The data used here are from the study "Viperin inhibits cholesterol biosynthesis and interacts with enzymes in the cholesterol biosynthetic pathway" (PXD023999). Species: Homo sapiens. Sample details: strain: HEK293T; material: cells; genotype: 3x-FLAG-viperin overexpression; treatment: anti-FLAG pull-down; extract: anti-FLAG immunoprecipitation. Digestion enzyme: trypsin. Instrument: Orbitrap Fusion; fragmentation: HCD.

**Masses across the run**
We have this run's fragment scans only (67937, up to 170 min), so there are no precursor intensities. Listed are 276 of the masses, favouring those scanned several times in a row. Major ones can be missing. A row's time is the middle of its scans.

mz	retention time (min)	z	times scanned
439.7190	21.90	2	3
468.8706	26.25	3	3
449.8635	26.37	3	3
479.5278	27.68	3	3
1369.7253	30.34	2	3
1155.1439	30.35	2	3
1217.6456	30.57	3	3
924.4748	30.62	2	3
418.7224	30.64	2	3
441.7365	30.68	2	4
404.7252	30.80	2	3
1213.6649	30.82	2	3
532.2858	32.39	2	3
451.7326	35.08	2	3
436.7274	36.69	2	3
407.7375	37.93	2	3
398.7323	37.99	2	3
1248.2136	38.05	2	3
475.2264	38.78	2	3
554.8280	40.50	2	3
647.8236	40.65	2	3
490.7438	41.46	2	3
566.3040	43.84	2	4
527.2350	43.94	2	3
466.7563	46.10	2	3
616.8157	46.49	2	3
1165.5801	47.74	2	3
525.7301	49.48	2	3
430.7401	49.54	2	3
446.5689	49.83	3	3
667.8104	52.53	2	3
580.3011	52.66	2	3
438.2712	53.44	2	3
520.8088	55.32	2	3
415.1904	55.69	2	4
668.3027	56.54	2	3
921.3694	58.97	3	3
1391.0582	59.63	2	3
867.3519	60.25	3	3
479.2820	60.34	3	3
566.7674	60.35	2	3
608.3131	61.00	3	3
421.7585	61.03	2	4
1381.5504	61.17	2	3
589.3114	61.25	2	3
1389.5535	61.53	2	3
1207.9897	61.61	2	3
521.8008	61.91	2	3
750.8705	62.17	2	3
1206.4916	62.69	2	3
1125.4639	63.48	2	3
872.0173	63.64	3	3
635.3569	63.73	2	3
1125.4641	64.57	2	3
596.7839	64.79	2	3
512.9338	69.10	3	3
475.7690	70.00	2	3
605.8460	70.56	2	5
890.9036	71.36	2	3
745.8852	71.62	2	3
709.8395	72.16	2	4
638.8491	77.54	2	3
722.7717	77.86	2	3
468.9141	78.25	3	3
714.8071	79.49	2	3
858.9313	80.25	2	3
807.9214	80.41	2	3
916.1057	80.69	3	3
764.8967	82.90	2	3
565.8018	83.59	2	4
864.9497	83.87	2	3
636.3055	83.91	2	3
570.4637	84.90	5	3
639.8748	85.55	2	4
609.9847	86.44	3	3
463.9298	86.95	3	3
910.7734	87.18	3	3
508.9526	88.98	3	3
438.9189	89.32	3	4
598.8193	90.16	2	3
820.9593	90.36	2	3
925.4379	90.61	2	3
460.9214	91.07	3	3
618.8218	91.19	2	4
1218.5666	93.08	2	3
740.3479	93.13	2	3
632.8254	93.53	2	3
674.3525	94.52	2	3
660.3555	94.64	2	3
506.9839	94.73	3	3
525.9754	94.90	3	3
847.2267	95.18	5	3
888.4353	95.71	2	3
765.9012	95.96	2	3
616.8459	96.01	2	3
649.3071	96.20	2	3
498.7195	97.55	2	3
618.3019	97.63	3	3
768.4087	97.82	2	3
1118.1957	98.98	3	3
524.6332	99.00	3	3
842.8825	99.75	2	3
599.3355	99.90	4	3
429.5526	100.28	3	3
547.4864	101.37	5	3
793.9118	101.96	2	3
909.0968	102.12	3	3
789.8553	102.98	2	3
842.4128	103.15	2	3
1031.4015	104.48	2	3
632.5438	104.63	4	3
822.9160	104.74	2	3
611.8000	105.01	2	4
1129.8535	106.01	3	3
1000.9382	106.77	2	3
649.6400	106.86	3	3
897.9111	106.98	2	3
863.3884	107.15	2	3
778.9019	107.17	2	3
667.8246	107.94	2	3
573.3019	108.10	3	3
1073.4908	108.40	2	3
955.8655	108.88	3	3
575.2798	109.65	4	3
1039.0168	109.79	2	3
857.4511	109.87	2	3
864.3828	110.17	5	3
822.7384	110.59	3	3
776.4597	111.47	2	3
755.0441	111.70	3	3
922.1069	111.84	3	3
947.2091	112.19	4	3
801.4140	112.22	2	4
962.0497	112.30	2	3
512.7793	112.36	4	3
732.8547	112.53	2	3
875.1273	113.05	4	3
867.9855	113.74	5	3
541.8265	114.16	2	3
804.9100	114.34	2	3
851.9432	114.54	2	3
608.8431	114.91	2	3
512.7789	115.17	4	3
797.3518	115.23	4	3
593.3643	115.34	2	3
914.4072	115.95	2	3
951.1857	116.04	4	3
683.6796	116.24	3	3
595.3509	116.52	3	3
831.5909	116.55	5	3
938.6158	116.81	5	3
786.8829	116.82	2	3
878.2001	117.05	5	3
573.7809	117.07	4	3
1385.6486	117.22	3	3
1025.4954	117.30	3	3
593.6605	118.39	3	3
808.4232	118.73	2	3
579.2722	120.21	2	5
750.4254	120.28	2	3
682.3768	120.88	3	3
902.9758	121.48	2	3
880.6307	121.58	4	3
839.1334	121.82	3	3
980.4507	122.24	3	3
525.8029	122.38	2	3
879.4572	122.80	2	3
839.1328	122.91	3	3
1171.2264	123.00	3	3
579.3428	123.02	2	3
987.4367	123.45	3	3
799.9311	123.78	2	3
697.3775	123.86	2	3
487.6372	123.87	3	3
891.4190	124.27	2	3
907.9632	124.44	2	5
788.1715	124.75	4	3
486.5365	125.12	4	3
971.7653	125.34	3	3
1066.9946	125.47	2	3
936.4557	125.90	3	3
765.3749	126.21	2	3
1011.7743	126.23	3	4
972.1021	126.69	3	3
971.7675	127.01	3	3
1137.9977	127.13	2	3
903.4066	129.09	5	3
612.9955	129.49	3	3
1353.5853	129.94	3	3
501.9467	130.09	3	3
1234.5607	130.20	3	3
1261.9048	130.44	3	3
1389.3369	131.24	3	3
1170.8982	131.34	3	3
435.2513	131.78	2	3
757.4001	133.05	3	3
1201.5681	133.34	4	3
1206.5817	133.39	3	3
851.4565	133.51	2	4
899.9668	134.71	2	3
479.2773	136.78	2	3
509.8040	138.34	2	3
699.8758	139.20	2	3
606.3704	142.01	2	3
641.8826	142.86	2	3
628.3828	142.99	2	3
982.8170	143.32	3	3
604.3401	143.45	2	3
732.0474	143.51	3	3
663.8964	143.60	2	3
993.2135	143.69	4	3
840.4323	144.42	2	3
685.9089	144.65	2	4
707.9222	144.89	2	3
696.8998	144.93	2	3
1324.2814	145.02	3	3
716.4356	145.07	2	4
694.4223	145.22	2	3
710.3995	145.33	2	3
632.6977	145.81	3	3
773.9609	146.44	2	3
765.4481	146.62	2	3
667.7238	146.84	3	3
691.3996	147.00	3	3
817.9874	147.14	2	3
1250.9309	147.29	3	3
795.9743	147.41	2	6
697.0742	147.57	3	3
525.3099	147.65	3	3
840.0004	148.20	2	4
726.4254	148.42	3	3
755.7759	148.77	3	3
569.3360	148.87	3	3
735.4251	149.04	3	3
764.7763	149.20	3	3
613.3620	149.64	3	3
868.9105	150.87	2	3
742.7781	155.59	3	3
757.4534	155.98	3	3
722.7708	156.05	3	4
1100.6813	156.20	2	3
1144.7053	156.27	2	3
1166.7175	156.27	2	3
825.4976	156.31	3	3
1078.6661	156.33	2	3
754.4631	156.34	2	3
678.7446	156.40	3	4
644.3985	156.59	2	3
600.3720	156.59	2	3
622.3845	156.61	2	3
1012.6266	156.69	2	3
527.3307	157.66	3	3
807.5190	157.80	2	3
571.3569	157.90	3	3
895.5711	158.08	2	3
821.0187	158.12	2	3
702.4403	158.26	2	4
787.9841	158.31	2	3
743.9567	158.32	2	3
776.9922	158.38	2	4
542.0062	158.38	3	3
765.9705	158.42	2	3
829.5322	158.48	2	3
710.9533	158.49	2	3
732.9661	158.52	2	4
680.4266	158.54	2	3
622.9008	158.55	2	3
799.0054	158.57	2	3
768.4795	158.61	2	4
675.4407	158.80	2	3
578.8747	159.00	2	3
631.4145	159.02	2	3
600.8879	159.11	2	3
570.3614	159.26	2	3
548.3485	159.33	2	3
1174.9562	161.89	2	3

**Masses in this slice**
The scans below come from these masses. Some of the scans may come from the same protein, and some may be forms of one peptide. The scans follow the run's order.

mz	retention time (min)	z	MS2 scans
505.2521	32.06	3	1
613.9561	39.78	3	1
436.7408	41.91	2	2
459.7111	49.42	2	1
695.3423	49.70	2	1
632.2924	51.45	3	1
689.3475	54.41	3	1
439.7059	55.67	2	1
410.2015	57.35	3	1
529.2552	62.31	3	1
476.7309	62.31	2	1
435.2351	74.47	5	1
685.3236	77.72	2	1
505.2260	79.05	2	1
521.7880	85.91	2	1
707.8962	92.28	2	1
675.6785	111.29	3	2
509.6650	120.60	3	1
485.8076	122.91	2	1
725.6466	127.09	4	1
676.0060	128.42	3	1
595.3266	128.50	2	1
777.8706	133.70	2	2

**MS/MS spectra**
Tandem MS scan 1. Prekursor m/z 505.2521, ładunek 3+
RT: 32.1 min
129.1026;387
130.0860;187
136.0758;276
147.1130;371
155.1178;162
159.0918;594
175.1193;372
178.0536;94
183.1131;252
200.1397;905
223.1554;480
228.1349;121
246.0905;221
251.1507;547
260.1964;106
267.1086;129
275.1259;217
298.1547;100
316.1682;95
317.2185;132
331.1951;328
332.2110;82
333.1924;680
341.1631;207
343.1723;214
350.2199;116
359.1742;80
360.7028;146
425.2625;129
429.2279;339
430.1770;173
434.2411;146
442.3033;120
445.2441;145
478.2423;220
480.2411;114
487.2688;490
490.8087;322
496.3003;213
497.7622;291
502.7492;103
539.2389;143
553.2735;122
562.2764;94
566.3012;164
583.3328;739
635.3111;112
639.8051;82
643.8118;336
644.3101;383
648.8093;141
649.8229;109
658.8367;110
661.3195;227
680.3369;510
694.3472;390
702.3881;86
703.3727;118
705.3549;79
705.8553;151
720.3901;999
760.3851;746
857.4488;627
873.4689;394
Top candidate: NLYEHHHSAHLR
Probability: 0.99
Runners-up: none found
Protein: Lanosterol synthase (LSS, P48449)
Peak identities:
175.1193 → y1 +R
425.2625 → y3 +HL
496.3003 → y4 +A
583.3328 → y5 +S
720.3901 → y6 +H
360.7028 → y6²⁺
857.4488 → y7 +H
429.2279 → y7²⁺
497.7622 → y8²⁺ +H
562.2764 → y9²⁺ +E
643.8118 → y10²⁺ +Y
228.1349 → b2 +NL
566.3012 → y5-NH3
702.3881 → y6-H2O
553.2735 → y9-H2O²⁺
661.3195 → b11-H2O²⁺
200.1397 → a2
136.0758 → imm(Y)
644.3101 → y10²⁺ M+1

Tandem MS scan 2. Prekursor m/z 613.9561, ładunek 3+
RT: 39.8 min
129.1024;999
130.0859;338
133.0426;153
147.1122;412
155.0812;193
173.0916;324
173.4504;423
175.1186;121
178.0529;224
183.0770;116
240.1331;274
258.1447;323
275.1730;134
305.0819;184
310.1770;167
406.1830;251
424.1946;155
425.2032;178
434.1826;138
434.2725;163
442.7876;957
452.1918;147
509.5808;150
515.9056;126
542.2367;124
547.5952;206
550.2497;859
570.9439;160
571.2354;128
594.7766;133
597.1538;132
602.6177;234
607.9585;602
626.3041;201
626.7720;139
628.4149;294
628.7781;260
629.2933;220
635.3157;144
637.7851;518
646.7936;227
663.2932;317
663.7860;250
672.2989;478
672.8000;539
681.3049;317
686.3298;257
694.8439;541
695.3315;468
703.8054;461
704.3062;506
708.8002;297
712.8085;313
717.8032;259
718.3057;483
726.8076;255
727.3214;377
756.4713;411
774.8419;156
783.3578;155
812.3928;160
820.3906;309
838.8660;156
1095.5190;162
Top candidate: EAGGHHRPEFSSC[Carbamidomethyl]LQK
Probability: 0.99
Runners-up: none found
Protein: Lanosterol synthase (LSS, P48449)
Peak identities:
147.1122 → y1 +K
275.1730 → y2 +Q
635.3157 → y5 +SC[Carbamidomethyl]L
1095.5190 → y9
626.3041 → y10²⁺ +R
694.8439 → y11²⁺ +H
820.3906 → y14²⁺ +GGH
570.9439 → y15³⁺ +A
452.1918 → b5
646.7936 → b12²⁺
726.8076 → b13²⁺ +C[Carbamidomethyl]
783.3578 → b14²⁺ +L
129.1024 → y1-H2O
130.0859 → y1-NH3
258.1447 → y2-NH3
686.3298 → y11-NH3²⁺
183.0770 → b2-H2O
434.1826 → b5-H2O
571.2354 → b6-H2O
637.7851 → b12-H2O²⁺
717.8032 → b13-H2O²⁺
718.3057 → b13-NH3²⁺
774.8419 → b14-NH3²⁺
838.8660 → b15-NH3²⁺
173.0916 → a2
424.1946 → a5
607.9585 → p-H2O³⁺
133.0426 → imm(C(cam))

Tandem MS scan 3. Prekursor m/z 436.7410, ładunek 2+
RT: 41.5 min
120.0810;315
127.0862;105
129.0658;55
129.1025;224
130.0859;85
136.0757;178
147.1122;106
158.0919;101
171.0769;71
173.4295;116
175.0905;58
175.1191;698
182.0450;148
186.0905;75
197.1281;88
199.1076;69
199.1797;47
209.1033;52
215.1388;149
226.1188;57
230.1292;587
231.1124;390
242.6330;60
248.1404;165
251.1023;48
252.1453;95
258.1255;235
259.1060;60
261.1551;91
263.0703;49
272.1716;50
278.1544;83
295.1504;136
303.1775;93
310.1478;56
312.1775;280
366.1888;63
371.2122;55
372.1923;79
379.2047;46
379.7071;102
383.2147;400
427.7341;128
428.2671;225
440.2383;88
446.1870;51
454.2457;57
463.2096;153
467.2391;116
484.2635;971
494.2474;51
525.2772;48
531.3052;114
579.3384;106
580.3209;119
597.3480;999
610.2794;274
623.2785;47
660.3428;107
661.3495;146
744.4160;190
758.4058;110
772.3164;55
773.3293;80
Top candidate: QFLTAHR
Probability: 0.99
Runners-up: none found
Protein: Protoporphyrinogen oxidase (PPOX, P50336)
Peak identities:
175.1191 → y1 +R
312.1775 → y2 +H
383.2147 → y3 +A
484.2635 → y4 +T
242.6330 → y4²⁺
597.3480 → y5 +L
744.4160 → y6 +F
158.0919 → y1-NH3
295.1504 → y2-NH3
366.1888 → y3-NH3
467.2391 → y4-NH3
579.3384 → y5-H2O
580.3209 → y5-NH3
258.1255 → b2-H2O
259.1060 → b2-NH3
371.2122 → b3-H2O
372.1923 → b3-NH3
248.1404 → a2
427.7341 → p-H2O²⁺
197.1281 → internal LT-H2O
209.1033 → internal AH
215.1388 → internal LT
120.0810 → imm(F)

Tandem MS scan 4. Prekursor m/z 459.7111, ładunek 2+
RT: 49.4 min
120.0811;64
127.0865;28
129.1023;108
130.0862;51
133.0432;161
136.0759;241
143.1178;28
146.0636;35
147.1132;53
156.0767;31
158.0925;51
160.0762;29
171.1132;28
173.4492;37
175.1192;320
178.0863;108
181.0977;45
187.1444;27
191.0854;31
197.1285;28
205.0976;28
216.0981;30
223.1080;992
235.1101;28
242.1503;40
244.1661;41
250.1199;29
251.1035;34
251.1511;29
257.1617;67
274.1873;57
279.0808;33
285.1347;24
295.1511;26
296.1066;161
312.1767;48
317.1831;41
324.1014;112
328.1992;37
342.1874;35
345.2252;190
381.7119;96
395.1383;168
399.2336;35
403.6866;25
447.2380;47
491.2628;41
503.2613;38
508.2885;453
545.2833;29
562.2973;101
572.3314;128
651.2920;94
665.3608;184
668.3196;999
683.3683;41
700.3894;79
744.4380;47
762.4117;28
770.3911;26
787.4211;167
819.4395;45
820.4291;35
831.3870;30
Top candidate: SYC[Carbamidomethyl]YAVR
Probability: 0.99
Runners-up: none found
Protein: Lanosterol synthase (LSS, P48449)
Peak identities:
175.1192 → y1 +R
274.1873 → y2 +V
345.2252 → y3 +A
508.2885 → y4 +Y
668.3196 → y5 +C[Carbamidomethyl]
831.3870 → y6 +Y
251.1035 → b2 +SY
158.0925 → y1-NH3
257.1617 → y2-NH3
328.1992 → y3-NH3
491.2628 → y4-NH3
651.2920 → y5-NH3
223.1080 → a2
143.1178 → internal AV-CO
171.1132 → internal AV
235.1101 → internal YA
296.1066 → internal YC[Carbamidomethyl]-CO
324.1014 → internal YC[Carbamidomethyl]
395.1383 → internal C[Carbamidomethyl]YA
133.0432 → imm(C(cam))
136.0759 → imm(Y)

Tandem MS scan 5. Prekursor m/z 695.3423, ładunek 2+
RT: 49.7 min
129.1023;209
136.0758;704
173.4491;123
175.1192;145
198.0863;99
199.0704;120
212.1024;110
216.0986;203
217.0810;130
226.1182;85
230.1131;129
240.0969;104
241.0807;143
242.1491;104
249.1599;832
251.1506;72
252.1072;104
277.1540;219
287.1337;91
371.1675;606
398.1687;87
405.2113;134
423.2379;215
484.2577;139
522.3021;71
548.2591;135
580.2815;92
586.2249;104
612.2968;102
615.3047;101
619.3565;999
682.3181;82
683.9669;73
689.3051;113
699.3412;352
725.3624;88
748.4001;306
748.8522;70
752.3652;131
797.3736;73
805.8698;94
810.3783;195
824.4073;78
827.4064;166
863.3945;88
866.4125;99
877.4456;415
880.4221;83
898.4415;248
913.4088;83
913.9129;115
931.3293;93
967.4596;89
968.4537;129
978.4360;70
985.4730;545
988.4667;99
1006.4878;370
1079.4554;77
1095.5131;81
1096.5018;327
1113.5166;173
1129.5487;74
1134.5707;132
Top candidate: YLQSAQSQIHNT
Probability: 0.99
Runners-up: none found
Protein: Lanosterol synthase (LSS, P48449)
Peak identities:
371.1675 → y3 +HNT
484.2577 → y4 +I
699.3412 → y6 +SQ
827.4064 → y7 +Q
898.4415 → y8 +A
985.4730 → y9 +S
1113.5166 → y10 +Q
277.1540 → b2 +YL
405.2113 → b3 +Q
216.0986 → y2-H2O
217.0810 → y2-NH3
682.3181 → y6-NH3
810.3783 → y7-NH3
880.4221 → y8-H2O
967.4596 → y9-H2O
968.4537 → y9-NH3
1095.5131 → y10-H2O
1096.5018 → y10-NH3
548.2591 → y10-H2O²⁺
249.1599 → a2
242.1491 → internal LQ
251.1506 → internal IH
252.1072 → internal HN
287.1337 → internal QSA
136.0758 → imm(Y)

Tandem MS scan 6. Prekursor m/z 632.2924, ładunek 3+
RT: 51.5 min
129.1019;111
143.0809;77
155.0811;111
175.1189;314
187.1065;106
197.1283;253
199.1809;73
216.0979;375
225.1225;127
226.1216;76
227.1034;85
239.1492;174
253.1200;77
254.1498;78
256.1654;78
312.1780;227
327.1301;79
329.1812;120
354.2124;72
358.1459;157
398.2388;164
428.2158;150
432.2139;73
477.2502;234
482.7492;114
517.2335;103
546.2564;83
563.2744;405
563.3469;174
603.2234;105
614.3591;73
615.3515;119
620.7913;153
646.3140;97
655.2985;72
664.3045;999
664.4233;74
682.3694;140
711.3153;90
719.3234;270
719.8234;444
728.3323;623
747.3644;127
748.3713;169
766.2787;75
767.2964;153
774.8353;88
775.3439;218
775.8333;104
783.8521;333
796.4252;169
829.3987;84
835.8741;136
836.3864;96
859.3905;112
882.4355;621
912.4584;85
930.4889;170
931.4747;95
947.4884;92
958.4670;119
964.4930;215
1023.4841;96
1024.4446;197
Top candidate: [Gln->pyro-Glu]-QLSQQSDGDRDLQEHR
Probability: 0.99
Runners-up: none found
Protein: Exocyst complex component 8 (EXOC8, Q8IYI6)
Peak identities:
175.1189 → y1 +R
312.1780 → y2 +H
682.3694 → y5 +LQE
477.2502 → y7²⁺ +RD
563.2744 → y9²⁺ +GD
620.7913 → y10²⁺ +D
664.3045 → y11²⁺ +S
728.3323 → y12²⁺ +Q
835.8741 → y14²⁺ +SQ
225.1225 → b2 +[Gln->pyro-Glu]-QL
655.2985 → b6
719.8234 → y12-NH3²⁺
719.3234 → b13-NH3²⁺
197.1283 → a2
216.0979 → internal SQ
329.1812 → internal LSQ

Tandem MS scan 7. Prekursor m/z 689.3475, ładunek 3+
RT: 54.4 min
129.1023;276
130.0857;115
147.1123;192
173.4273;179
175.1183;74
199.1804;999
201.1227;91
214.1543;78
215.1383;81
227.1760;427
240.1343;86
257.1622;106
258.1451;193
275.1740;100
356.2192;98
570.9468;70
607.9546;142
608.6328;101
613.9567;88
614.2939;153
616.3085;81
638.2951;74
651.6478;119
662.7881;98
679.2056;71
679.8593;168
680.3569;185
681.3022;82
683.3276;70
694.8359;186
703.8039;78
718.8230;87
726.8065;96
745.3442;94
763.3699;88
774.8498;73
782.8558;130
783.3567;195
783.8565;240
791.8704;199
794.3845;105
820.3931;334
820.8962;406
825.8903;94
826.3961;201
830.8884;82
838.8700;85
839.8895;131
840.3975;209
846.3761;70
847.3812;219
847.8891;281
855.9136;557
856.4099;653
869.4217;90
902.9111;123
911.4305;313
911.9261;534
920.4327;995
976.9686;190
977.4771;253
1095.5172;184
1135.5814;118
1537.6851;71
Compared with scan 2, this peptide measures about 226.17 Da heavier. The peaks in common include scan 2's y1, y2, y9, y11²⁺, y14²⁺ and y15³⁺. Shifted by that mass, divided by the ion's charge: scan 2's b13²⁺ to 839.8895 (b15²⁺ here).
Top candidate: LLEAGGHHRPEFSSC[Carbamidomethyl]LQK
Probability: 0.99
Runners-up: none found
Protein: Lanosterol synthase (LSS, P48449)
Peak identities:
147.1123 → y1 +K
275.1740 → y2 +Q
869.4217 → y7
1095.5172 → y9 +PE
694.8359 → y11²⁺ +HR
763.3699 → y12²⁺ +H
791.8704 → y13²⁺ +G
820.3931 → y14²⁺ +G
855.9136 → y15²⁺ +A
570.9468 → y15³⁺
920.4327 → y16²⁺ +E
613.9567 → y16³⁺
976.9686 → y17²⁺ +L
651.6478 → y17³⁺
227.1760 → b2 +LL
356.2192 → b3 +E
839.8895 → b15²⁺
129.1023 → y1-H2O
130.0857 → y1-NH3
257.1622 → y2-H2O
258.1451 → y2-NH3
911.4305 → y16-H2O²⁺
911.9261 → y16-NH3²⁺
830.8884 → b15-H2O²⁺
199.1804 → a2
614.2939 → y16³⁺ M+1
820.8962 → y14²⁺ M+1
840.3975 → b15²⁺ M+1
856.4099 → y15²⁺ M+1
977.4771 → y17²⁺ M+1

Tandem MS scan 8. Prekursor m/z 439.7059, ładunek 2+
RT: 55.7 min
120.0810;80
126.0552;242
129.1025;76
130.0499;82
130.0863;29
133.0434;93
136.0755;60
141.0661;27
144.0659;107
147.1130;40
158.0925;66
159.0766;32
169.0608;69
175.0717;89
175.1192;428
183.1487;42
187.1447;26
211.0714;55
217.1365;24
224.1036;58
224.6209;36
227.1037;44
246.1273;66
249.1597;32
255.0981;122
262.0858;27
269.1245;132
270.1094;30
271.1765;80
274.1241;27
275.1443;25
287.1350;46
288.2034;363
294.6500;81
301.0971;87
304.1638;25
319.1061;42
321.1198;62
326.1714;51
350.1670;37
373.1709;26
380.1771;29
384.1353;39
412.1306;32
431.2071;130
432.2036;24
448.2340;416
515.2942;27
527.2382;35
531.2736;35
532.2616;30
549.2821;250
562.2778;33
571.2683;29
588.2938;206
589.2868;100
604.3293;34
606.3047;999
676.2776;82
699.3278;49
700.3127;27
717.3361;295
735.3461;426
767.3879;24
Top candidate: [Acetyl]-TEGTC[Carbamidomethyl]LR
Probability: 0.99
Runners-up: none found
Protein: Lanosterol synthase (LSS, P48449)
Peak identities:
175.1192 → y1 +R
288.2034 → y2 +L
448.2340 → y3 +C[Carbamidomethyl]
549.2821 → y4 +T
275.1443 → y4²⁺
606.3047 → y5 +G
735.3461 → y6 +E
144.0659 → b1 +[Acetyl]-T
158.0925 → y1-NH3
271.1765 → y2-NH3
431.2071 → y3-NH3
531.2736 → y4-H2O
588.2938 → y5-H2O
294.6500 → y5-H2O²⁺
717.3361 → y6-H2O
255.0981 → b2-H2O
141.0661 → internal GT-H2O
159.0766 → internal GT
246.1273 → internal C[Carbamidomethyl]L-CO
262.0858 → internal TC[Carbamidomethyl]
274.1241 → internal C[Carbamidomethyl]L
301.0971 → internal GTC[Carbamidomethyl]-H2O
319.1061 → internal GTC[Carbamidomethyl]
133.0434 → imm(C(cam))

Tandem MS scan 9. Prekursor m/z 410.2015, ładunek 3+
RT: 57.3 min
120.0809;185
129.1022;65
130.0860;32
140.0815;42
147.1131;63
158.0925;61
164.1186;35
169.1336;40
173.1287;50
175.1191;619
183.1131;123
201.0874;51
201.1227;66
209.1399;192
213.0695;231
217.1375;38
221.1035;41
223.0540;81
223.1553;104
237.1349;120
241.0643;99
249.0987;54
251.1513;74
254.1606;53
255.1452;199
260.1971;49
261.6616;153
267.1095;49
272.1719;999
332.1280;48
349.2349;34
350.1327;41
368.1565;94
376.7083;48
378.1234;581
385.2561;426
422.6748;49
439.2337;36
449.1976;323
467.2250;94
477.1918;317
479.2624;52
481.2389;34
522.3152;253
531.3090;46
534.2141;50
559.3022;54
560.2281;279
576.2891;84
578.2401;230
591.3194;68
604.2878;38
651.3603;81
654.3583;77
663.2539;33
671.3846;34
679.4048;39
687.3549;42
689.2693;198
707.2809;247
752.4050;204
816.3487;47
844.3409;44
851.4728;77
Top candidate: C[Pyro-carbamidomethyl]PHVTEHIPR
Probability: 0.75
Runners-up: another sequence or form (0.25)
Protein: Lanosterol synthase (LSS, P48449), if the peptide is right
Peak identities:
175.1191 → y1 +R
272.1719 → y2 +P
385.2561 → y3 +I
522.3152 → y4 +H
261.6616 → y4²⁺
651.3603 → y5 +E
752.4050 → y6 +T
376.7083 → y6²⁺
851.4728 → y7 +V
241.0643 → b2 +C[Pyro-carbamidomethyl]P
378.1234 → b3 +H
477.1918 → b4 +V
578.2401 → b5 +T
707.2809 → b6 +E
844.3409 → b7 +H
422.6748 → b7²⁺
158.0925 → y1-NH3
254.1606 → y2-H2O
255.1452 → y2-NH3
223.0540 → b2-H2O
560.2281 → b5-H2O
689.2693 → b6-H2O
213.0695 → a2
350.1327 → a3
449.1976 → a4
816.3487 → a7
173.1287 → internal VT-CO
183.1131 → internal VT-H2O
201.1227 → internal VT
209.1399 → internal HV-CO
223.1553 → internal HI-CO
237.1349 → internal HV
249.0987 → internal EH-H2O
251.1513 → internal HI
267.1095 → internal EH
368.1565 → internal TEH
467.2250 → internal HVTE
481.2389 → internal TEHI

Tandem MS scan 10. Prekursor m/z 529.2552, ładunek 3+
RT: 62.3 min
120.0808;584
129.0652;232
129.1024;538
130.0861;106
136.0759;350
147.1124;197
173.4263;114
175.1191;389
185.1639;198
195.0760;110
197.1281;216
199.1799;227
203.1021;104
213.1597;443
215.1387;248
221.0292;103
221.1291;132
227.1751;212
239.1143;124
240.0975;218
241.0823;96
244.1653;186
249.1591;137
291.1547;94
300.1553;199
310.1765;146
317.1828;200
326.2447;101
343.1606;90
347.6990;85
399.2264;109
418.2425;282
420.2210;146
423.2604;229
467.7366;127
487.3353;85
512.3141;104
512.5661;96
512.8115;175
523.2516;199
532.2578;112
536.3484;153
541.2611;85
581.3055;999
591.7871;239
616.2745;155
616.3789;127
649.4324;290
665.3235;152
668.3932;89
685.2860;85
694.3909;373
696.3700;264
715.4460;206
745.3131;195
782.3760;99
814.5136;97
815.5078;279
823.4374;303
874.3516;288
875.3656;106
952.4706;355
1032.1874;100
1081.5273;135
Top candidate: QQFTEEEIYKDR
Probability: 0.99
Runners-up: none found
Protein: RNA polymerase II-associated factor 1 homolog (PAF1, Q8N7H5)
Peak identities:
175.1191 → y1 +R
418.2425 → y3 +KD
581.3055 → y4 +Y
291.1547 → y4²⁺
694.3909 → y5 +I
347.6990 → y5²⁺
823.4374 → y6 +E
952.4706 → y7 +E
1081.5273 → y8 +E
541.2611 → y8²⁺
591.7871 → y9²⁺ +T
665.3235 → y10²⁺ +F
467.7366 → y7-H2O²⁺
532.2578 → y8-H2O²⁺
239.1143 → b2-H2O
240.0975 → b2-NH3
616.2745 → b5-H2O
745.3131 → b6-H2O
874.3516 → b7-H2O
523.2516 → p-H2O³⁺
120.0808 → imm(F)
136.0759 → imm(Y)
Likely co-fragmented peptide: NDLVEALKR, charge 2, m/z 529.30; its peaks: b3 343.1606, y4 487.3353, y5 616.3789, y6 715.4460

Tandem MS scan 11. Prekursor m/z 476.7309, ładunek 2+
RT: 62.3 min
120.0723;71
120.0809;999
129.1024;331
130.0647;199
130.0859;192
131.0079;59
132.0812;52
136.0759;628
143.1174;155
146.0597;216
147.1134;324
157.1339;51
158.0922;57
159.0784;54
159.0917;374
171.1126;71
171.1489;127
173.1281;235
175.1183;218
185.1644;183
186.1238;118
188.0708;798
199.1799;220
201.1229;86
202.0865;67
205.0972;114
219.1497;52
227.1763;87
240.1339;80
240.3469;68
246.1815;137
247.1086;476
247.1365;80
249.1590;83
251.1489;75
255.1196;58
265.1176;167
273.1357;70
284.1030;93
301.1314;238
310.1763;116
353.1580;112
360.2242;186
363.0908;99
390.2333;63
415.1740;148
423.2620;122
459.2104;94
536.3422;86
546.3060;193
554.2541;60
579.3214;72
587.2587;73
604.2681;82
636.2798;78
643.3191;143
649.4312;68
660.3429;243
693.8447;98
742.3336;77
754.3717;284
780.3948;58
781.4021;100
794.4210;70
Top candidate: EYNWNVK
Probability: 0.95
Runners-up: none found
Protein: RNA polymerase II-associated factor 1 homolog (PAF1, Q8N7H5)
Peak identities:
147.1134 → y1 +K
246.1815 → y2 +V
360.2242 → y3 +N
546.3060 → y4 +W
660.3429 → y5 +N
129.1024 → y1-H2O
130.0859 → y1-NH3
643.3191 → y5-NH3
265.1176 → a2
415.1740 → internal NWN
136.0759 → imm(Y)
159.0917 → imm(W)

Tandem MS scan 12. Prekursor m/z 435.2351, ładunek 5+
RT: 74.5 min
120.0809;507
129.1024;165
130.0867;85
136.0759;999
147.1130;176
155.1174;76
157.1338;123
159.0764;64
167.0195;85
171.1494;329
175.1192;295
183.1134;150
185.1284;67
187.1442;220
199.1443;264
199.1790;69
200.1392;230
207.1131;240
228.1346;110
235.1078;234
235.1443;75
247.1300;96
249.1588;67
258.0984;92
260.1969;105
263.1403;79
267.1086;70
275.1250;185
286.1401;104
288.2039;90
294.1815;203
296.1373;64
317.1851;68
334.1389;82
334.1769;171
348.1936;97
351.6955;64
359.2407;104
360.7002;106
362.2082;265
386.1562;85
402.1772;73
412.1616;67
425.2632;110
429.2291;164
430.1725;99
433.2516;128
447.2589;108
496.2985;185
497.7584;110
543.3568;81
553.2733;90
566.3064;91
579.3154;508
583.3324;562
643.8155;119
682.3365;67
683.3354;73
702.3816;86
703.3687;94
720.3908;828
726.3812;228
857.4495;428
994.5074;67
Against scan 1, this peptide measures about 658.40 Da heavier. The peaks in common include that scan's y4, y5, y6, y6²⁺, y7, y7²⁺, y8²⁺ and y10²⁺.
Top candidate: VVYALLNLYEHHHSAHLR
Probability: 0.99
Runners-up: none found
Protein: Lanosterol synthase (LSS, P48449)
Peak identities:
175.1192 → y1 +R
288.2039 → y2 +L
425.2632 → y3 +H
496.2985 → y4 +A
583.3324 → y5 +S
720.3908 → y6 +H
360.7002 → y6²⁺
857.4495 → y7 +H
429.2291 → y7²⁺
994.5074 → y8 +H
497.7584 → y8²⁺
643.8155 → y10²⁺ +YE
199.1443 → b2 +VV
362.2082 → b3 +Y
566.3064 → y5-NH3
702.3816 → y6-H2O
703.3687 → y6-NH3
351.6955 → y6-H2O²⁺
553.2733 → y9-H2O²⁺
171.1494 → a2
157.1338 → internal AL-CO
159.0764 → internal SA
185.1284 → internal AL
200.1392 → internal LN-CO
207.1131 → internal YA-CO
228.1346 → internal LN
235.1078 → internal YA
235.1443 → internal VY-CO
247.1300 → internal HH-CO
263.1403 → internal VY
267.1086 → internal EH
275.1250 → internal HH
296.1373 → internal HSA
334.1769 → internal VYA
348.1936 → internal YAL
412.1616 → internal YEH-H2O
430.1725 → internal YEH
447.2589 → internal VYAL
136.0759 → imm(Y)

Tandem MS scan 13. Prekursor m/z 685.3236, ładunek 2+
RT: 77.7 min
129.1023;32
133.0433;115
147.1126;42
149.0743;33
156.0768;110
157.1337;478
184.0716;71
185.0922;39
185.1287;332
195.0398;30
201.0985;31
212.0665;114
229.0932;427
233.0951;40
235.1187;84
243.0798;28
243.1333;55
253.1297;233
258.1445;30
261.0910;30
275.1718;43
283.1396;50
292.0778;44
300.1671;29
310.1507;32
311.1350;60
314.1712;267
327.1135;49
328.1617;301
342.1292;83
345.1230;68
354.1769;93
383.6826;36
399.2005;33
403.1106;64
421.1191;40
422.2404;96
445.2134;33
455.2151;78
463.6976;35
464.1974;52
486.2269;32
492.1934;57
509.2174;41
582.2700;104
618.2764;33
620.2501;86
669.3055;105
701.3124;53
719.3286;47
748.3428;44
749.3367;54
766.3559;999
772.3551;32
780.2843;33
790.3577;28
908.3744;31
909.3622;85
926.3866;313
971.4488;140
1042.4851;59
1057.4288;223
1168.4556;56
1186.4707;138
Top candidate: NNVAPDELYTPH
Probability: 0.99
Runners-up: none found
Protein: Lanosterol synthase (LSS, P48449)
Peak identities:
156.0768 → y1 +H
253.1297 → y2 +P
354.1769 → y3 +T
971.4488 → y8
486.2269 → y8²⁺
1042.4851 → y9 +A
229.0932 → b2 +NN
328.1617 → b3 +V
399.2005 → b4 +A
235.1187 → y2-H2O
212.0665 → b2-NH3
310.1507 → b3-H2O
311.1350 → b3-NH3
201.0985 → a2
300.1671 → a3
342.1292 → internal PDE
455.2151 → internal PDEL
618.2764 → internal PDELY
719.3286 → internal PDELYT

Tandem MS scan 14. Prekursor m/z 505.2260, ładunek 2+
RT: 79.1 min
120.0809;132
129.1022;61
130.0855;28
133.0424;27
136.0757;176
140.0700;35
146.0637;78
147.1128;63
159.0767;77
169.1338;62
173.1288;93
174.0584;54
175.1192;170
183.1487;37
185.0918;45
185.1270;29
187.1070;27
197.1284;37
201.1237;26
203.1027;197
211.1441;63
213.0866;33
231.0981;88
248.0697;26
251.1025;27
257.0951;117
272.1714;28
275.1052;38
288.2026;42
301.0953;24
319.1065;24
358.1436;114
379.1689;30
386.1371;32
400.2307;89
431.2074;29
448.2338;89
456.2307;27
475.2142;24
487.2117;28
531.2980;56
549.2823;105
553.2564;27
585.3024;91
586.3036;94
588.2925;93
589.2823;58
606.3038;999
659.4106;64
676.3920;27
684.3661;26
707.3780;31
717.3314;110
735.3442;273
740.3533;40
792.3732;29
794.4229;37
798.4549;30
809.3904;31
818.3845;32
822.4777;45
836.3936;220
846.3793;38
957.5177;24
Relative to scan 8, this peptide measures about 131.04 Da heavier. Recurring here: scan 8's y1, y2, y3, y4, y5 and y6. Shifted by that mass: that scan's b1 to 275.1052 (b2 here).
Top candidate: [Acetyl]-MTEGTC[Carbamidomethyl]LR
Probability: 0.99
Runners-up: none found
Protein: Lanosterol synthase (LSS, P48449)
Peak identities:
175.1192 → y1 +R
288.2026 → y2 +L
448.2338 → y3 +C[Carbamidomethyl]
549.2823 → y4 +T
606.3038 → y5 +G
735.3442 → y6 +E
836.3936 → y7 +T
174.0584 → b1 +[Acetyl]-M
275.1052 → b2 +T
431.2074 → y3-NH3
588.2925 → y5-H2O
589.2823 → y5-NH3
717.3314 → y6-H2O
818.3845 → y7-H2O
257.0951 → b2-H2O
386.1371 → b3-H2O
146.0637 → a1
159.0767 → internal GT
203.1027 → internal TE-CO
213.0866 → internal TE-H2O
231.0981 → internal TE
301.0953 → internal GTC[Carbamidomethyl]-H2O
319.1065 → internal GTC[Carbamidomethyl]
133.0424 → imm(C(cam))

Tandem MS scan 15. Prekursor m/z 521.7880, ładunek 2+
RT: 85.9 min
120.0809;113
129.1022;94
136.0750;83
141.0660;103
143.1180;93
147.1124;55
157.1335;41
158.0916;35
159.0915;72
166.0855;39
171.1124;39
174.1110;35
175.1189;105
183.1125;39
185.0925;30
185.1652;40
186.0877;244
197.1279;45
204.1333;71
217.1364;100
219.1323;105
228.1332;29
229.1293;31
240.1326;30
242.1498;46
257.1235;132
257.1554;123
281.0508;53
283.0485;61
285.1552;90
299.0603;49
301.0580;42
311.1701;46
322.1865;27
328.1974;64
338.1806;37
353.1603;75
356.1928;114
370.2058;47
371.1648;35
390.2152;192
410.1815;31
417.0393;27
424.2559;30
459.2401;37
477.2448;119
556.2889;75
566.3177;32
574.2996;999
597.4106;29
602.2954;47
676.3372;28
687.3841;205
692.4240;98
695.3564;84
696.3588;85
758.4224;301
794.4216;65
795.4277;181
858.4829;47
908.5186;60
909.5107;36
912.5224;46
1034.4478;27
Top candidate: GGAVAIPSWGK
Probability: 0.99
Runners-up: none found
Protein: Lanosterol synthase (LSS, P48449)
Peak identities:
147.1124 → y1 +K
204.1333 → y2 +G
390.2152 → y3 +W
477.2448 → y4 +S
574.2996 → y5 +P
687.3841 → y6 +I
758.4224 → y7 +A
186.0877 → b3 +GGA
285.1552 → b4 +V
356.1928 → b5 +A
129.1022 → y1-H2O
459.2401 → y4-H2O
556.2889 → y5-H2O
338.1806 → b5-H2O
158.0916 → a3
328.1974 → a5
143.1180 → internal AV-CO
171.1124 → internal AV
185.0925 → internal PS
228.1332 → internal GAV
242.1498 → internal AVA
159.0915 → imm(W)

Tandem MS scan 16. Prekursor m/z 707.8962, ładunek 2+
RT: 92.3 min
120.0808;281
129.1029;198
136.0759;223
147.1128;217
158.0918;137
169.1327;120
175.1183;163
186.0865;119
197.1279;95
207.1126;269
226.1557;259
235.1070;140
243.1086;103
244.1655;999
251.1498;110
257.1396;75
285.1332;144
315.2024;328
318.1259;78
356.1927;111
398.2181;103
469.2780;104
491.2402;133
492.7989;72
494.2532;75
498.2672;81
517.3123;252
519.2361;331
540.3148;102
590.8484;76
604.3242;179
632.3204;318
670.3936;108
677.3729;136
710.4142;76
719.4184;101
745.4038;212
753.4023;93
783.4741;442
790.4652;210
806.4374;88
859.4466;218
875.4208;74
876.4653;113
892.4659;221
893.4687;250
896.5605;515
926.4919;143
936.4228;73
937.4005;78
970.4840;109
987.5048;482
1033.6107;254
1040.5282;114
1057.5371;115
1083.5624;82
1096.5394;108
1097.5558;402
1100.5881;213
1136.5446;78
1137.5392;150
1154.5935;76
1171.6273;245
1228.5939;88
Top candidate: AYFHLLNQIAPK
Probability: 0.99
Runners-up: none found
Protein: Plastin-3 (PLS3, P13797) (or a close relative)
Peak identities:
147.1128 → y1 +K
244.1655 → y2 +P
315.2024 → y3 +A
670.3936 → y6 +NQI
783.4741 → y7 +L
896.5605 → y8 +L
1033.6107 → y9 +H
517.3123 → y9²⁺
590.8484 → y10²⁺ +F
235.1070 → b2 +AY
519.2361 → b4 +FH
632.3204 → b5 +L
745.4038 → b6 +L
859.4466 → b7 +N
987.5048 → b8 +Q
494.2532 → b8²⁺
1100.5881 → b9 +I
1171.6273 → b10 +A
129.1029 → y1-H2O
226.1557 → y2-H2O
970.4840 → b8-NH3
1083.5624 → b9-NH3
1154.5935 → b10-NH3
207.1126 → a2
491.2402 → a4
604.3242 → a5
243.1086 → internal NQ
251.1498 → internal HL
257.1396 → internal FH-CO
285.1332 → internal FH
356.1927 → internal LNQ
398.2181 → internal FHL
469.2780 → internal LLNQ
120.0808 → imm(F)
136.0759 → imm(Y)

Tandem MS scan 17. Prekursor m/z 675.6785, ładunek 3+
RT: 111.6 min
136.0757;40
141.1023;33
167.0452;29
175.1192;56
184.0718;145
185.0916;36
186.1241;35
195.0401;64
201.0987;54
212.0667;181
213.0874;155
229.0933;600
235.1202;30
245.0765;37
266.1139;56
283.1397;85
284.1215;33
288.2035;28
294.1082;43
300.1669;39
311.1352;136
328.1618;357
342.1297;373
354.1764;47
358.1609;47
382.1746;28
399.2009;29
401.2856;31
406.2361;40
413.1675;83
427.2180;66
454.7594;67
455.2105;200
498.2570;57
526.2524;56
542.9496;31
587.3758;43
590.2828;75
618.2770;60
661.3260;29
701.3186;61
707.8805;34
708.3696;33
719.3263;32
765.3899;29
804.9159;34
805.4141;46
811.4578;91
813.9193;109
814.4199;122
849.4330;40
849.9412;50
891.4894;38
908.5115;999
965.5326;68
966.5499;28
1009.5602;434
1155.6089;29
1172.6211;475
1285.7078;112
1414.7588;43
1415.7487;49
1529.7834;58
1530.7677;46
Compared with scan 13, the neutral mass is about 655.38 Da heavier. Recurring here: scan 13's b2, b3 and b4. Moved by the same mass, divided by the ion's charge: that scan's y1 to 811.4578 (y6 here), y2 to 908.5115 (y7 here), y3 to 1009.5602 (y8 here), y8²⁺ to 813.9193 (y13²⁺ here).
Top candidate: NNVAPDELYTPHSWLLR
Probability: 0.99
Runners-up: none found
Protein: Lanosterol synthase (LSS, P48449)
Peak identities:
175.1192 → y1 +R
288.2035 → y2 +L
401.2856 → y3 +L
811.4578 → y6 +HSW
406.2361 → y6²⁺
908.5115 → y7 +P
454.7594 → y7²⁺
1009.5602 → y8 +T
1172.6211 → y9 +Y
1285.7078 → y10 +L
1414.7588 → y11 +E
707.8805 → y11²⁺
1529.7834 → y12 +D
765.3899 → y12²⁺
813.9193 → y13²⁺ +P
849.4330 → y14²⁺ +A
229.0933 → b2 +NN
328.1618 → b3 +V
399.2009 → b4 +A
891.4894 → y7-NH3
804.9159 → y13-H2O²⁺
212.0667 → b2-NH3
311.1352 → b3-NH3
382.1746 → b4-NH3
201.0987 → a2
300.1669 → a3
185.0916 → internal PD-CO
213.0874 → internal PD
235.1202 → internal PH
245.0765 → internal DE
342.1297 → internal PDE
358.1609 → internal DEL
413.1675 → internal APDE
618.2770 → internal PDELY
719.3263 → internal PDELYT
136.0757 → imm(Y)
805.4141 → y13-H2O²⁺ M+1
814.4199 → y13²⁺ M+1
849.9412 → y14²⁺ M+1

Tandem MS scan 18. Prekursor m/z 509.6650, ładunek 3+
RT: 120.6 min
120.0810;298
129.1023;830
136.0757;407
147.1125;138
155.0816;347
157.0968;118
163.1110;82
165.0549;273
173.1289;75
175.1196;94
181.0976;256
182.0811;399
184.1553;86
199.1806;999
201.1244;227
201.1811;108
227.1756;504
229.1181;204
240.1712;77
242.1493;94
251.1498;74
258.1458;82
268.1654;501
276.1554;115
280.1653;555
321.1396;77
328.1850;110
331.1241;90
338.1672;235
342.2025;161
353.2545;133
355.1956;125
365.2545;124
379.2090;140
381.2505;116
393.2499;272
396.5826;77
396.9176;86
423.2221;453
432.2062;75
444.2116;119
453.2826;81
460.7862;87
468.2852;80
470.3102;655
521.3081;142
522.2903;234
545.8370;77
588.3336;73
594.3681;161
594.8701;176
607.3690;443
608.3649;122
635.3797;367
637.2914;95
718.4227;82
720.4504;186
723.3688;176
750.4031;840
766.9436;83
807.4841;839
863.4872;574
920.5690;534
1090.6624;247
Top candidate: LILPGIISIHPVVR
Probability: 0.99
Runners-up: none found
Protein: Condensin complex subunit 3 (NCAPG, Q9BPX3)
Peak identities:
175.1196 → y1 +R
470.3102 → y4 +PVV
607.3690 → y5 +H
720.4504 → y6 +I
807.4841 → y7 +S
920.5690 → y8 +I
460.7862 → y8²⁺
1090.6624 → y10 +GI
545.8370 → y10²⁺
594.3681 → y11²⁺ +P
396.5826 → y11³⁺
227.1756 → b2 +LI
453.2826 → y4-NH3
199.1806 → a2
268.1654 → internal LPG
381.2505 → internal ILPG
468.2852 → internal PGIIS
396.9176 → y11³⁺ M+1
594.8701 → y11²⁺ M+1

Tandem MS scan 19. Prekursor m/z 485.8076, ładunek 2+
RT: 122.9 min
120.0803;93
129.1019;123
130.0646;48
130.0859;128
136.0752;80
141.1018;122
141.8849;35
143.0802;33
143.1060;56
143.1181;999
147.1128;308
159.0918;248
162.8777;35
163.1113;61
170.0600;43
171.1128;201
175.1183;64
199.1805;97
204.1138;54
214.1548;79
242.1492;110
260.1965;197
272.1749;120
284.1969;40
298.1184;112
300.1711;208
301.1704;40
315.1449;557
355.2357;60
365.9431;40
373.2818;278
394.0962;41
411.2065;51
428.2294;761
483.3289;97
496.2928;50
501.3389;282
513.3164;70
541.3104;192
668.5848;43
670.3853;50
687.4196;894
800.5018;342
Top candidate: GLLWQIIK
Probability: 0.99
Runners-up: none found
Protein: Plastin-3 (PLS3, P13797) (or a close relative)
Peak identities:
147.1128 → y1 +K
260.1965 → y2 +I
373.2818 → y3 +I
501.3389 → y4 +Q
687.4196 → y5 +W
800.5018 → y6 +L
171.1128 → b2 +GL
284.1969 → b3 +L
129.1019 → y1-H2O
130.0859 → y1-NH3
483.3289 → y4-H2O
143.1181 → a2
214.1548 → internal QI-CO
242.1492 → internal QI
272.1749 → internal LW-CO
300.1711 → internal LW
315.1449 → internal WQ
355.2357 → internal QII
428.2294 → internal LWQ
541.3104 → internal LLWQ
159.0918 → imm(W)

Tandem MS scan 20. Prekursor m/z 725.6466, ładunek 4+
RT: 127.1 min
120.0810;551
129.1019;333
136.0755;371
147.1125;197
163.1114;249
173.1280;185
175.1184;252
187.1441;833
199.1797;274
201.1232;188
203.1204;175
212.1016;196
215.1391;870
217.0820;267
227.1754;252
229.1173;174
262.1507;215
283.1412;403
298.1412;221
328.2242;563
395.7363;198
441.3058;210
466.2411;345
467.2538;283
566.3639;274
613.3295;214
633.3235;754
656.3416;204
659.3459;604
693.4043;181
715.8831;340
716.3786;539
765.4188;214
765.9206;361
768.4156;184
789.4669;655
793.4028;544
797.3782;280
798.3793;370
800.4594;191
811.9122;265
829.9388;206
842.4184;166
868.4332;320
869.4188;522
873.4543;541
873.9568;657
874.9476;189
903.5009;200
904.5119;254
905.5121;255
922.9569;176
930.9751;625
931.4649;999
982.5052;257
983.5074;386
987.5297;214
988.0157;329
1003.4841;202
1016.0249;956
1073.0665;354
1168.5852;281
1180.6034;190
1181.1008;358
Top candidate: TLLLVSELGLDSEVLPVRGDHPAAQNR
Probability: 0.99
Runners-up: none found
Protein: Protoporphyrinogen oxidase (PPOX, P50336)
Peak identities:
175.1184 → y1 +R
656.3416 → y6
793.4028 → y7 +H
659.3459 → y12²⁺
715.8831 → y13²⁺ +L
765.4188 → y14²⁺ +V
829.9388 → y15²⁺ +E
873.4543 → y16²⁺ +S
930.9751 → y17²⁺ +D
987.5297 → y18²⁺ +L
1016.0249 → y19²⁺ +G
1180.6034 → y22²⁺ +SEL
215.1391 → b2 +TL
328.2242 → b3 +L
441.3058 → b4 +L
187.1441 → a2
716.3786 → y13²⁺ M+1
765.9206 → y14²⁺ M+1
873.9568 → y16²⁺ M+1
1181.1008 → y22²⁺ M+1
Likely co-fragmented peptide: MVGGGGVGGGLLENANPLIYQR, charge 3, m/z 724.71; its peaks: y3 466.2411, y6 789.4669, b11 842.4184, y7 903.5009

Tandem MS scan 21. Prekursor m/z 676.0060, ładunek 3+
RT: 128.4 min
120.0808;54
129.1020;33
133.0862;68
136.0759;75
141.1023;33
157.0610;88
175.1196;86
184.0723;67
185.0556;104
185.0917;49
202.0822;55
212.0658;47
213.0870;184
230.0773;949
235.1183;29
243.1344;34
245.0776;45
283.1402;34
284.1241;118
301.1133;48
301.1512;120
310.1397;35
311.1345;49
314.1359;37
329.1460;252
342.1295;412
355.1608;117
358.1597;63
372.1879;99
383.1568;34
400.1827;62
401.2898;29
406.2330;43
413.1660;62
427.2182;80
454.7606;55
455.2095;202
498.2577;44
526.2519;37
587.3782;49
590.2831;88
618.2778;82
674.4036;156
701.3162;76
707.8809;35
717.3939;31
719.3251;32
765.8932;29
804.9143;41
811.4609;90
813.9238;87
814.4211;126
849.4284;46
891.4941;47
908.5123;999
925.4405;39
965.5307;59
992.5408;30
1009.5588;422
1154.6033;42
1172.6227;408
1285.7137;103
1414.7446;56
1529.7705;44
Compared with scan 17, the neutral mass is about 0.98 Da heavier. Recurring here: scan 17's y8, y9, y10, y11, y11²⁺, y12, y13²⁺ and y14²⁺. Moved by the same mass: scan 17's b2 to 230.0773, b3 to 329.1460, b4 to 400.1827.
Top candidate: NN[Deamidated]VAPDELYTPHSWLLR
Probability: 0.85
Runners-up: N[Deamidated]NVAPDELYTPHSWLLR (0.15)
The doubt is over which residue is modified.
Protein: Lanosterol synthase (LSS, P48449)
Peak identities, taking the likeliest candidate:
175.1196 → y1 +R
401.2898 → y3 +LL
674.4036 → y5 +SW
811.4609 → y6 +H
406.2330 → y6²⁺
908.5123 → y7 +P
454.7606 → y7²⁺
1009.5588 → y8 +T
1172.6227 → y9 +Y
1285.7137 → y10 +L
1414.7446 → y11 +E
707.8809 → y11²⁺
1529.7705 → y12 +D
813.9238 → y13²⁺ +P
849.4284 → y14²⁺ +A
230.0773 → b2 +NN[Deamidated]
329.1460 → b3 +V
400.1827 → b4 +A
891.4941 → y7-NH3
992.5408 → y8-NH3
1154.6033 → y9-H2O
804.9143 → y13-H2O²⁺
212.0658 → b2-H2O
311.1345 → b3-H2O
383.1568 → b4-NH3
202.0822 → a2
301.1512 → a3
372.1879 → a4
185.0917 → internal PD-CO
213.0870 → internal PD
235.1183 → internal PH
243.1344 → internal EL
245.0776 → internal DE
284.1241 → internal APD
342.1295 → internal PDE
358.1597 → internal DEL
413.1660 → internal APDE
618.2778 → internal PDELY
719.3251 → internal PDELYT
136.0759 → imm(Y)
814.4211 → y13²⁺ M+1

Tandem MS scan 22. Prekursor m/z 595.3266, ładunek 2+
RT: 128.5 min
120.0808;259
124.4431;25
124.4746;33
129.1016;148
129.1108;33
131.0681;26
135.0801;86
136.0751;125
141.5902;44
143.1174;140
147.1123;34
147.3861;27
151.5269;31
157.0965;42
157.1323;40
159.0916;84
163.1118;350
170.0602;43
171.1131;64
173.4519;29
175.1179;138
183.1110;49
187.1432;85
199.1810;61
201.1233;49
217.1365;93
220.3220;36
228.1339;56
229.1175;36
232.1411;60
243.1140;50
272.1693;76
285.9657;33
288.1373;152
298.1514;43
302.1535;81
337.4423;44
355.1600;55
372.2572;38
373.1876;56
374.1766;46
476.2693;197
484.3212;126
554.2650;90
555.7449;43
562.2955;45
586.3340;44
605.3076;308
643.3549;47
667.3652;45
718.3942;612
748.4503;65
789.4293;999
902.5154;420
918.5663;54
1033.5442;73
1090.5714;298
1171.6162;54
Top candidate: VGMLALEMLGR
Probability: 0.99
Runners-up: none found
Protein: Zinc finger SWIM domain-containing protein 8 (ZSWIM8, A7E2V4)
Peak identities:
175.1179 → y1 +R
232.1411 → y2 +G
476.2693 → y4 +ML
605.3076 → y5 +E
718.3942 → y6 +L
789.4293 → y7 +A
902.5154 → y8 +L
1033.5442 → y9 +M
1090.5714 → y10 +G
157.0965 → b2 +VG
288.1373 → b3 +M
129.1016 → a2
143.1174 → internal LG-CO
171.1131 → internal LG
302.1535 → internal GML
373.1876 → internal GMLA
374.1766 → internal LEM

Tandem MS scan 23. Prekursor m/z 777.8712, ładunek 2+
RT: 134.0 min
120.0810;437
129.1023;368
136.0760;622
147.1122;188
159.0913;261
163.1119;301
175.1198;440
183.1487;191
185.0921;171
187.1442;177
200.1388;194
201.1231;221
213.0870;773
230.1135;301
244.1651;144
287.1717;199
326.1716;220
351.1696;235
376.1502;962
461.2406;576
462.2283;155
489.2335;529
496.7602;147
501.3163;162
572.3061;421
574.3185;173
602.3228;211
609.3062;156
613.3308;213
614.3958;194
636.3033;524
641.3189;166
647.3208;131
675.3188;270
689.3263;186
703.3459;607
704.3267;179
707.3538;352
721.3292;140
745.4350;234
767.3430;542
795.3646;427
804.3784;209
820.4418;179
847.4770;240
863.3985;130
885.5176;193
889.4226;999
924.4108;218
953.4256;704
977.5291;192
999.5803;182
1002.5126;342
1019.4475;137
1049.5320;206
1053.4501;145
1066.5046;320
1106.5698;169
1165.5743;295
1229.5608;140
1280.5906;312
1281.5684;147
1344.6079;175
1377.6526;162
Top candidate: IPDYLWMGLDGM[Oxidation]K
Probability: 0.99
Runners-up: none found
Protein: Lanosterol synthase (LSS, P48449)
Peak identities:
147.1122 → y1 +K
351.1696 → y3 +GM[Oxidation]
636.3033 → y6 +GLD
767.3430 → y7 +M
953.4256 → y8 +W
1066.5046 → y9 +L
1229.5608 → y10 +Y
1344.6079 → y11 +D
721.3292 → y12²⁺ +P
326.1716 → b3 +IPD
489.2335 → b4 +Y
602.3228 → b5 +L
129.1023 → y1-H2O
287.1717 → y3-CH4SO
572.3061 → y6-CH4SO
703.3459 → y7-CH4SO
889.4226 → y8-CH4SO
1002.5126 → y9-CH4SO
1165.5743 → y10-CH4SO
1377.6526 → y12-CH4SO
689.3263 → y12-CH4SO²⁺
183.1487 → a2
461.2406 → a4
376.1502 → internal PDY
675.3188 → internal PDYLW
136.0760 → imm(Y)
159.0913 → imm(W)

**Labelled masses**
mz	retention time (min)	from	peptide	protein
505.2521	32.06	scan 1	NLYEHHHSAHLR	LSS
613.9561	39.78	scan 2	EAGGHHRPEFSSC[Carbamidomethyl]LQK	LSS
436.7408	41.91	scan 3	QFLTAHR	PPOX
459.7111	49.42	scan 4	SYC[Carbamidomethyl]YAVR	LSS
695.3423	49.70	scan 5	YLQSAQSQIHNT	LSS
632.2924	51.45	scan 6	[Gln->pyro-Glu]-QLSQQSDGDRDLQEHR	EXOC8
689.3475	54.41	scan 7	LLEAGGHHRPEFSSC[Carbamidomethyl]LQK	LSS
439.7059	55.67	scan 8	[Acetyl]-TEGTC[Carbamidomethyl]LR	LSS
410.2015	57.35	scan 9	C[Pyro-carbamidomethyl]PHVTEHIPR (uncertain)	LSS, if the peptide is right
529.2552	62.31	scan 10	QQFTEEEIYKDR	PAF1
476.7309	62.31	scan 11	EYNWNVK	PAF1
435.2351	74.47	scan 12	VVYALLNLYEHHHSAHLR	LSS
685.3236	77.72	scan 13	NNVAPDELYTPH	LSS
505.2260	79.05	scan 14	[Acetyl]-MTEGTC[Carbamidomethyl]LR	LSS
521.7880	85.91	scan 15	GGAVAIPSWGK	LSS
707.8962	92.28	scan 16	AYFHLLNQIAPK	PLS3 (or a close relative)
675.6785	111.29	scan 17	NNVAPDELYTPHSWLLR	LSS
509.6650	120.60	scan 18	LILPGIISIHPVVR	NCAPG
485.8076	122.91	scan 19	GLLWQIIK	PLS3 (or a close relative)
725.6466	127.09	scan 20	TLLLVSELGLDSEVLPVRGDHPAAQNR	PPOX
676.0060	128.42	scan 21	NN[Deamidated]VAPDELYTPHSWLLR (site uncertain)	LSS
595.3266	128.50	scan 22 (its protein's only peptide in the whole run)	VGMLALEMLGR	ZSWIM8 (rests on one peptide)
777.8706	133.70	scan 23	IPDYLWMGLDGM[Oxidation]K	LSS

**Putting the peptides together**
- Scans 1, 2, 4, 5, 7, 8, 12, 13, 14, 15, 17, 21 and 23: 12 peptides of Lanosterol synthase (LSS, P48449). These scans cover residues 1-8, 184-194, 241-247, 278-312, 365-377, 396-413 and 641-652 of its 732 residues. Scan 9 may belong here too.
- Scans 3 and 20: 2 peptides of Protoporphyrinogen oxidase (PPOX, P50336). These scans cover residues 71-97 and 435-441 of its 477 residues.
- Scans 10 and 11: 2 peptides of RNA polymerase II-associated factor 1 homolog (PAF1, Q8N7H5). These scans cover residues 161-172 and 294-300 of its 531 residues.
- Scans 16 and 19: 2 peptides of Plastin-3 (PLS3, P13797). These scans cover residues 229-236 and 301-312 of its 630 residues. Each could also come from a close relative.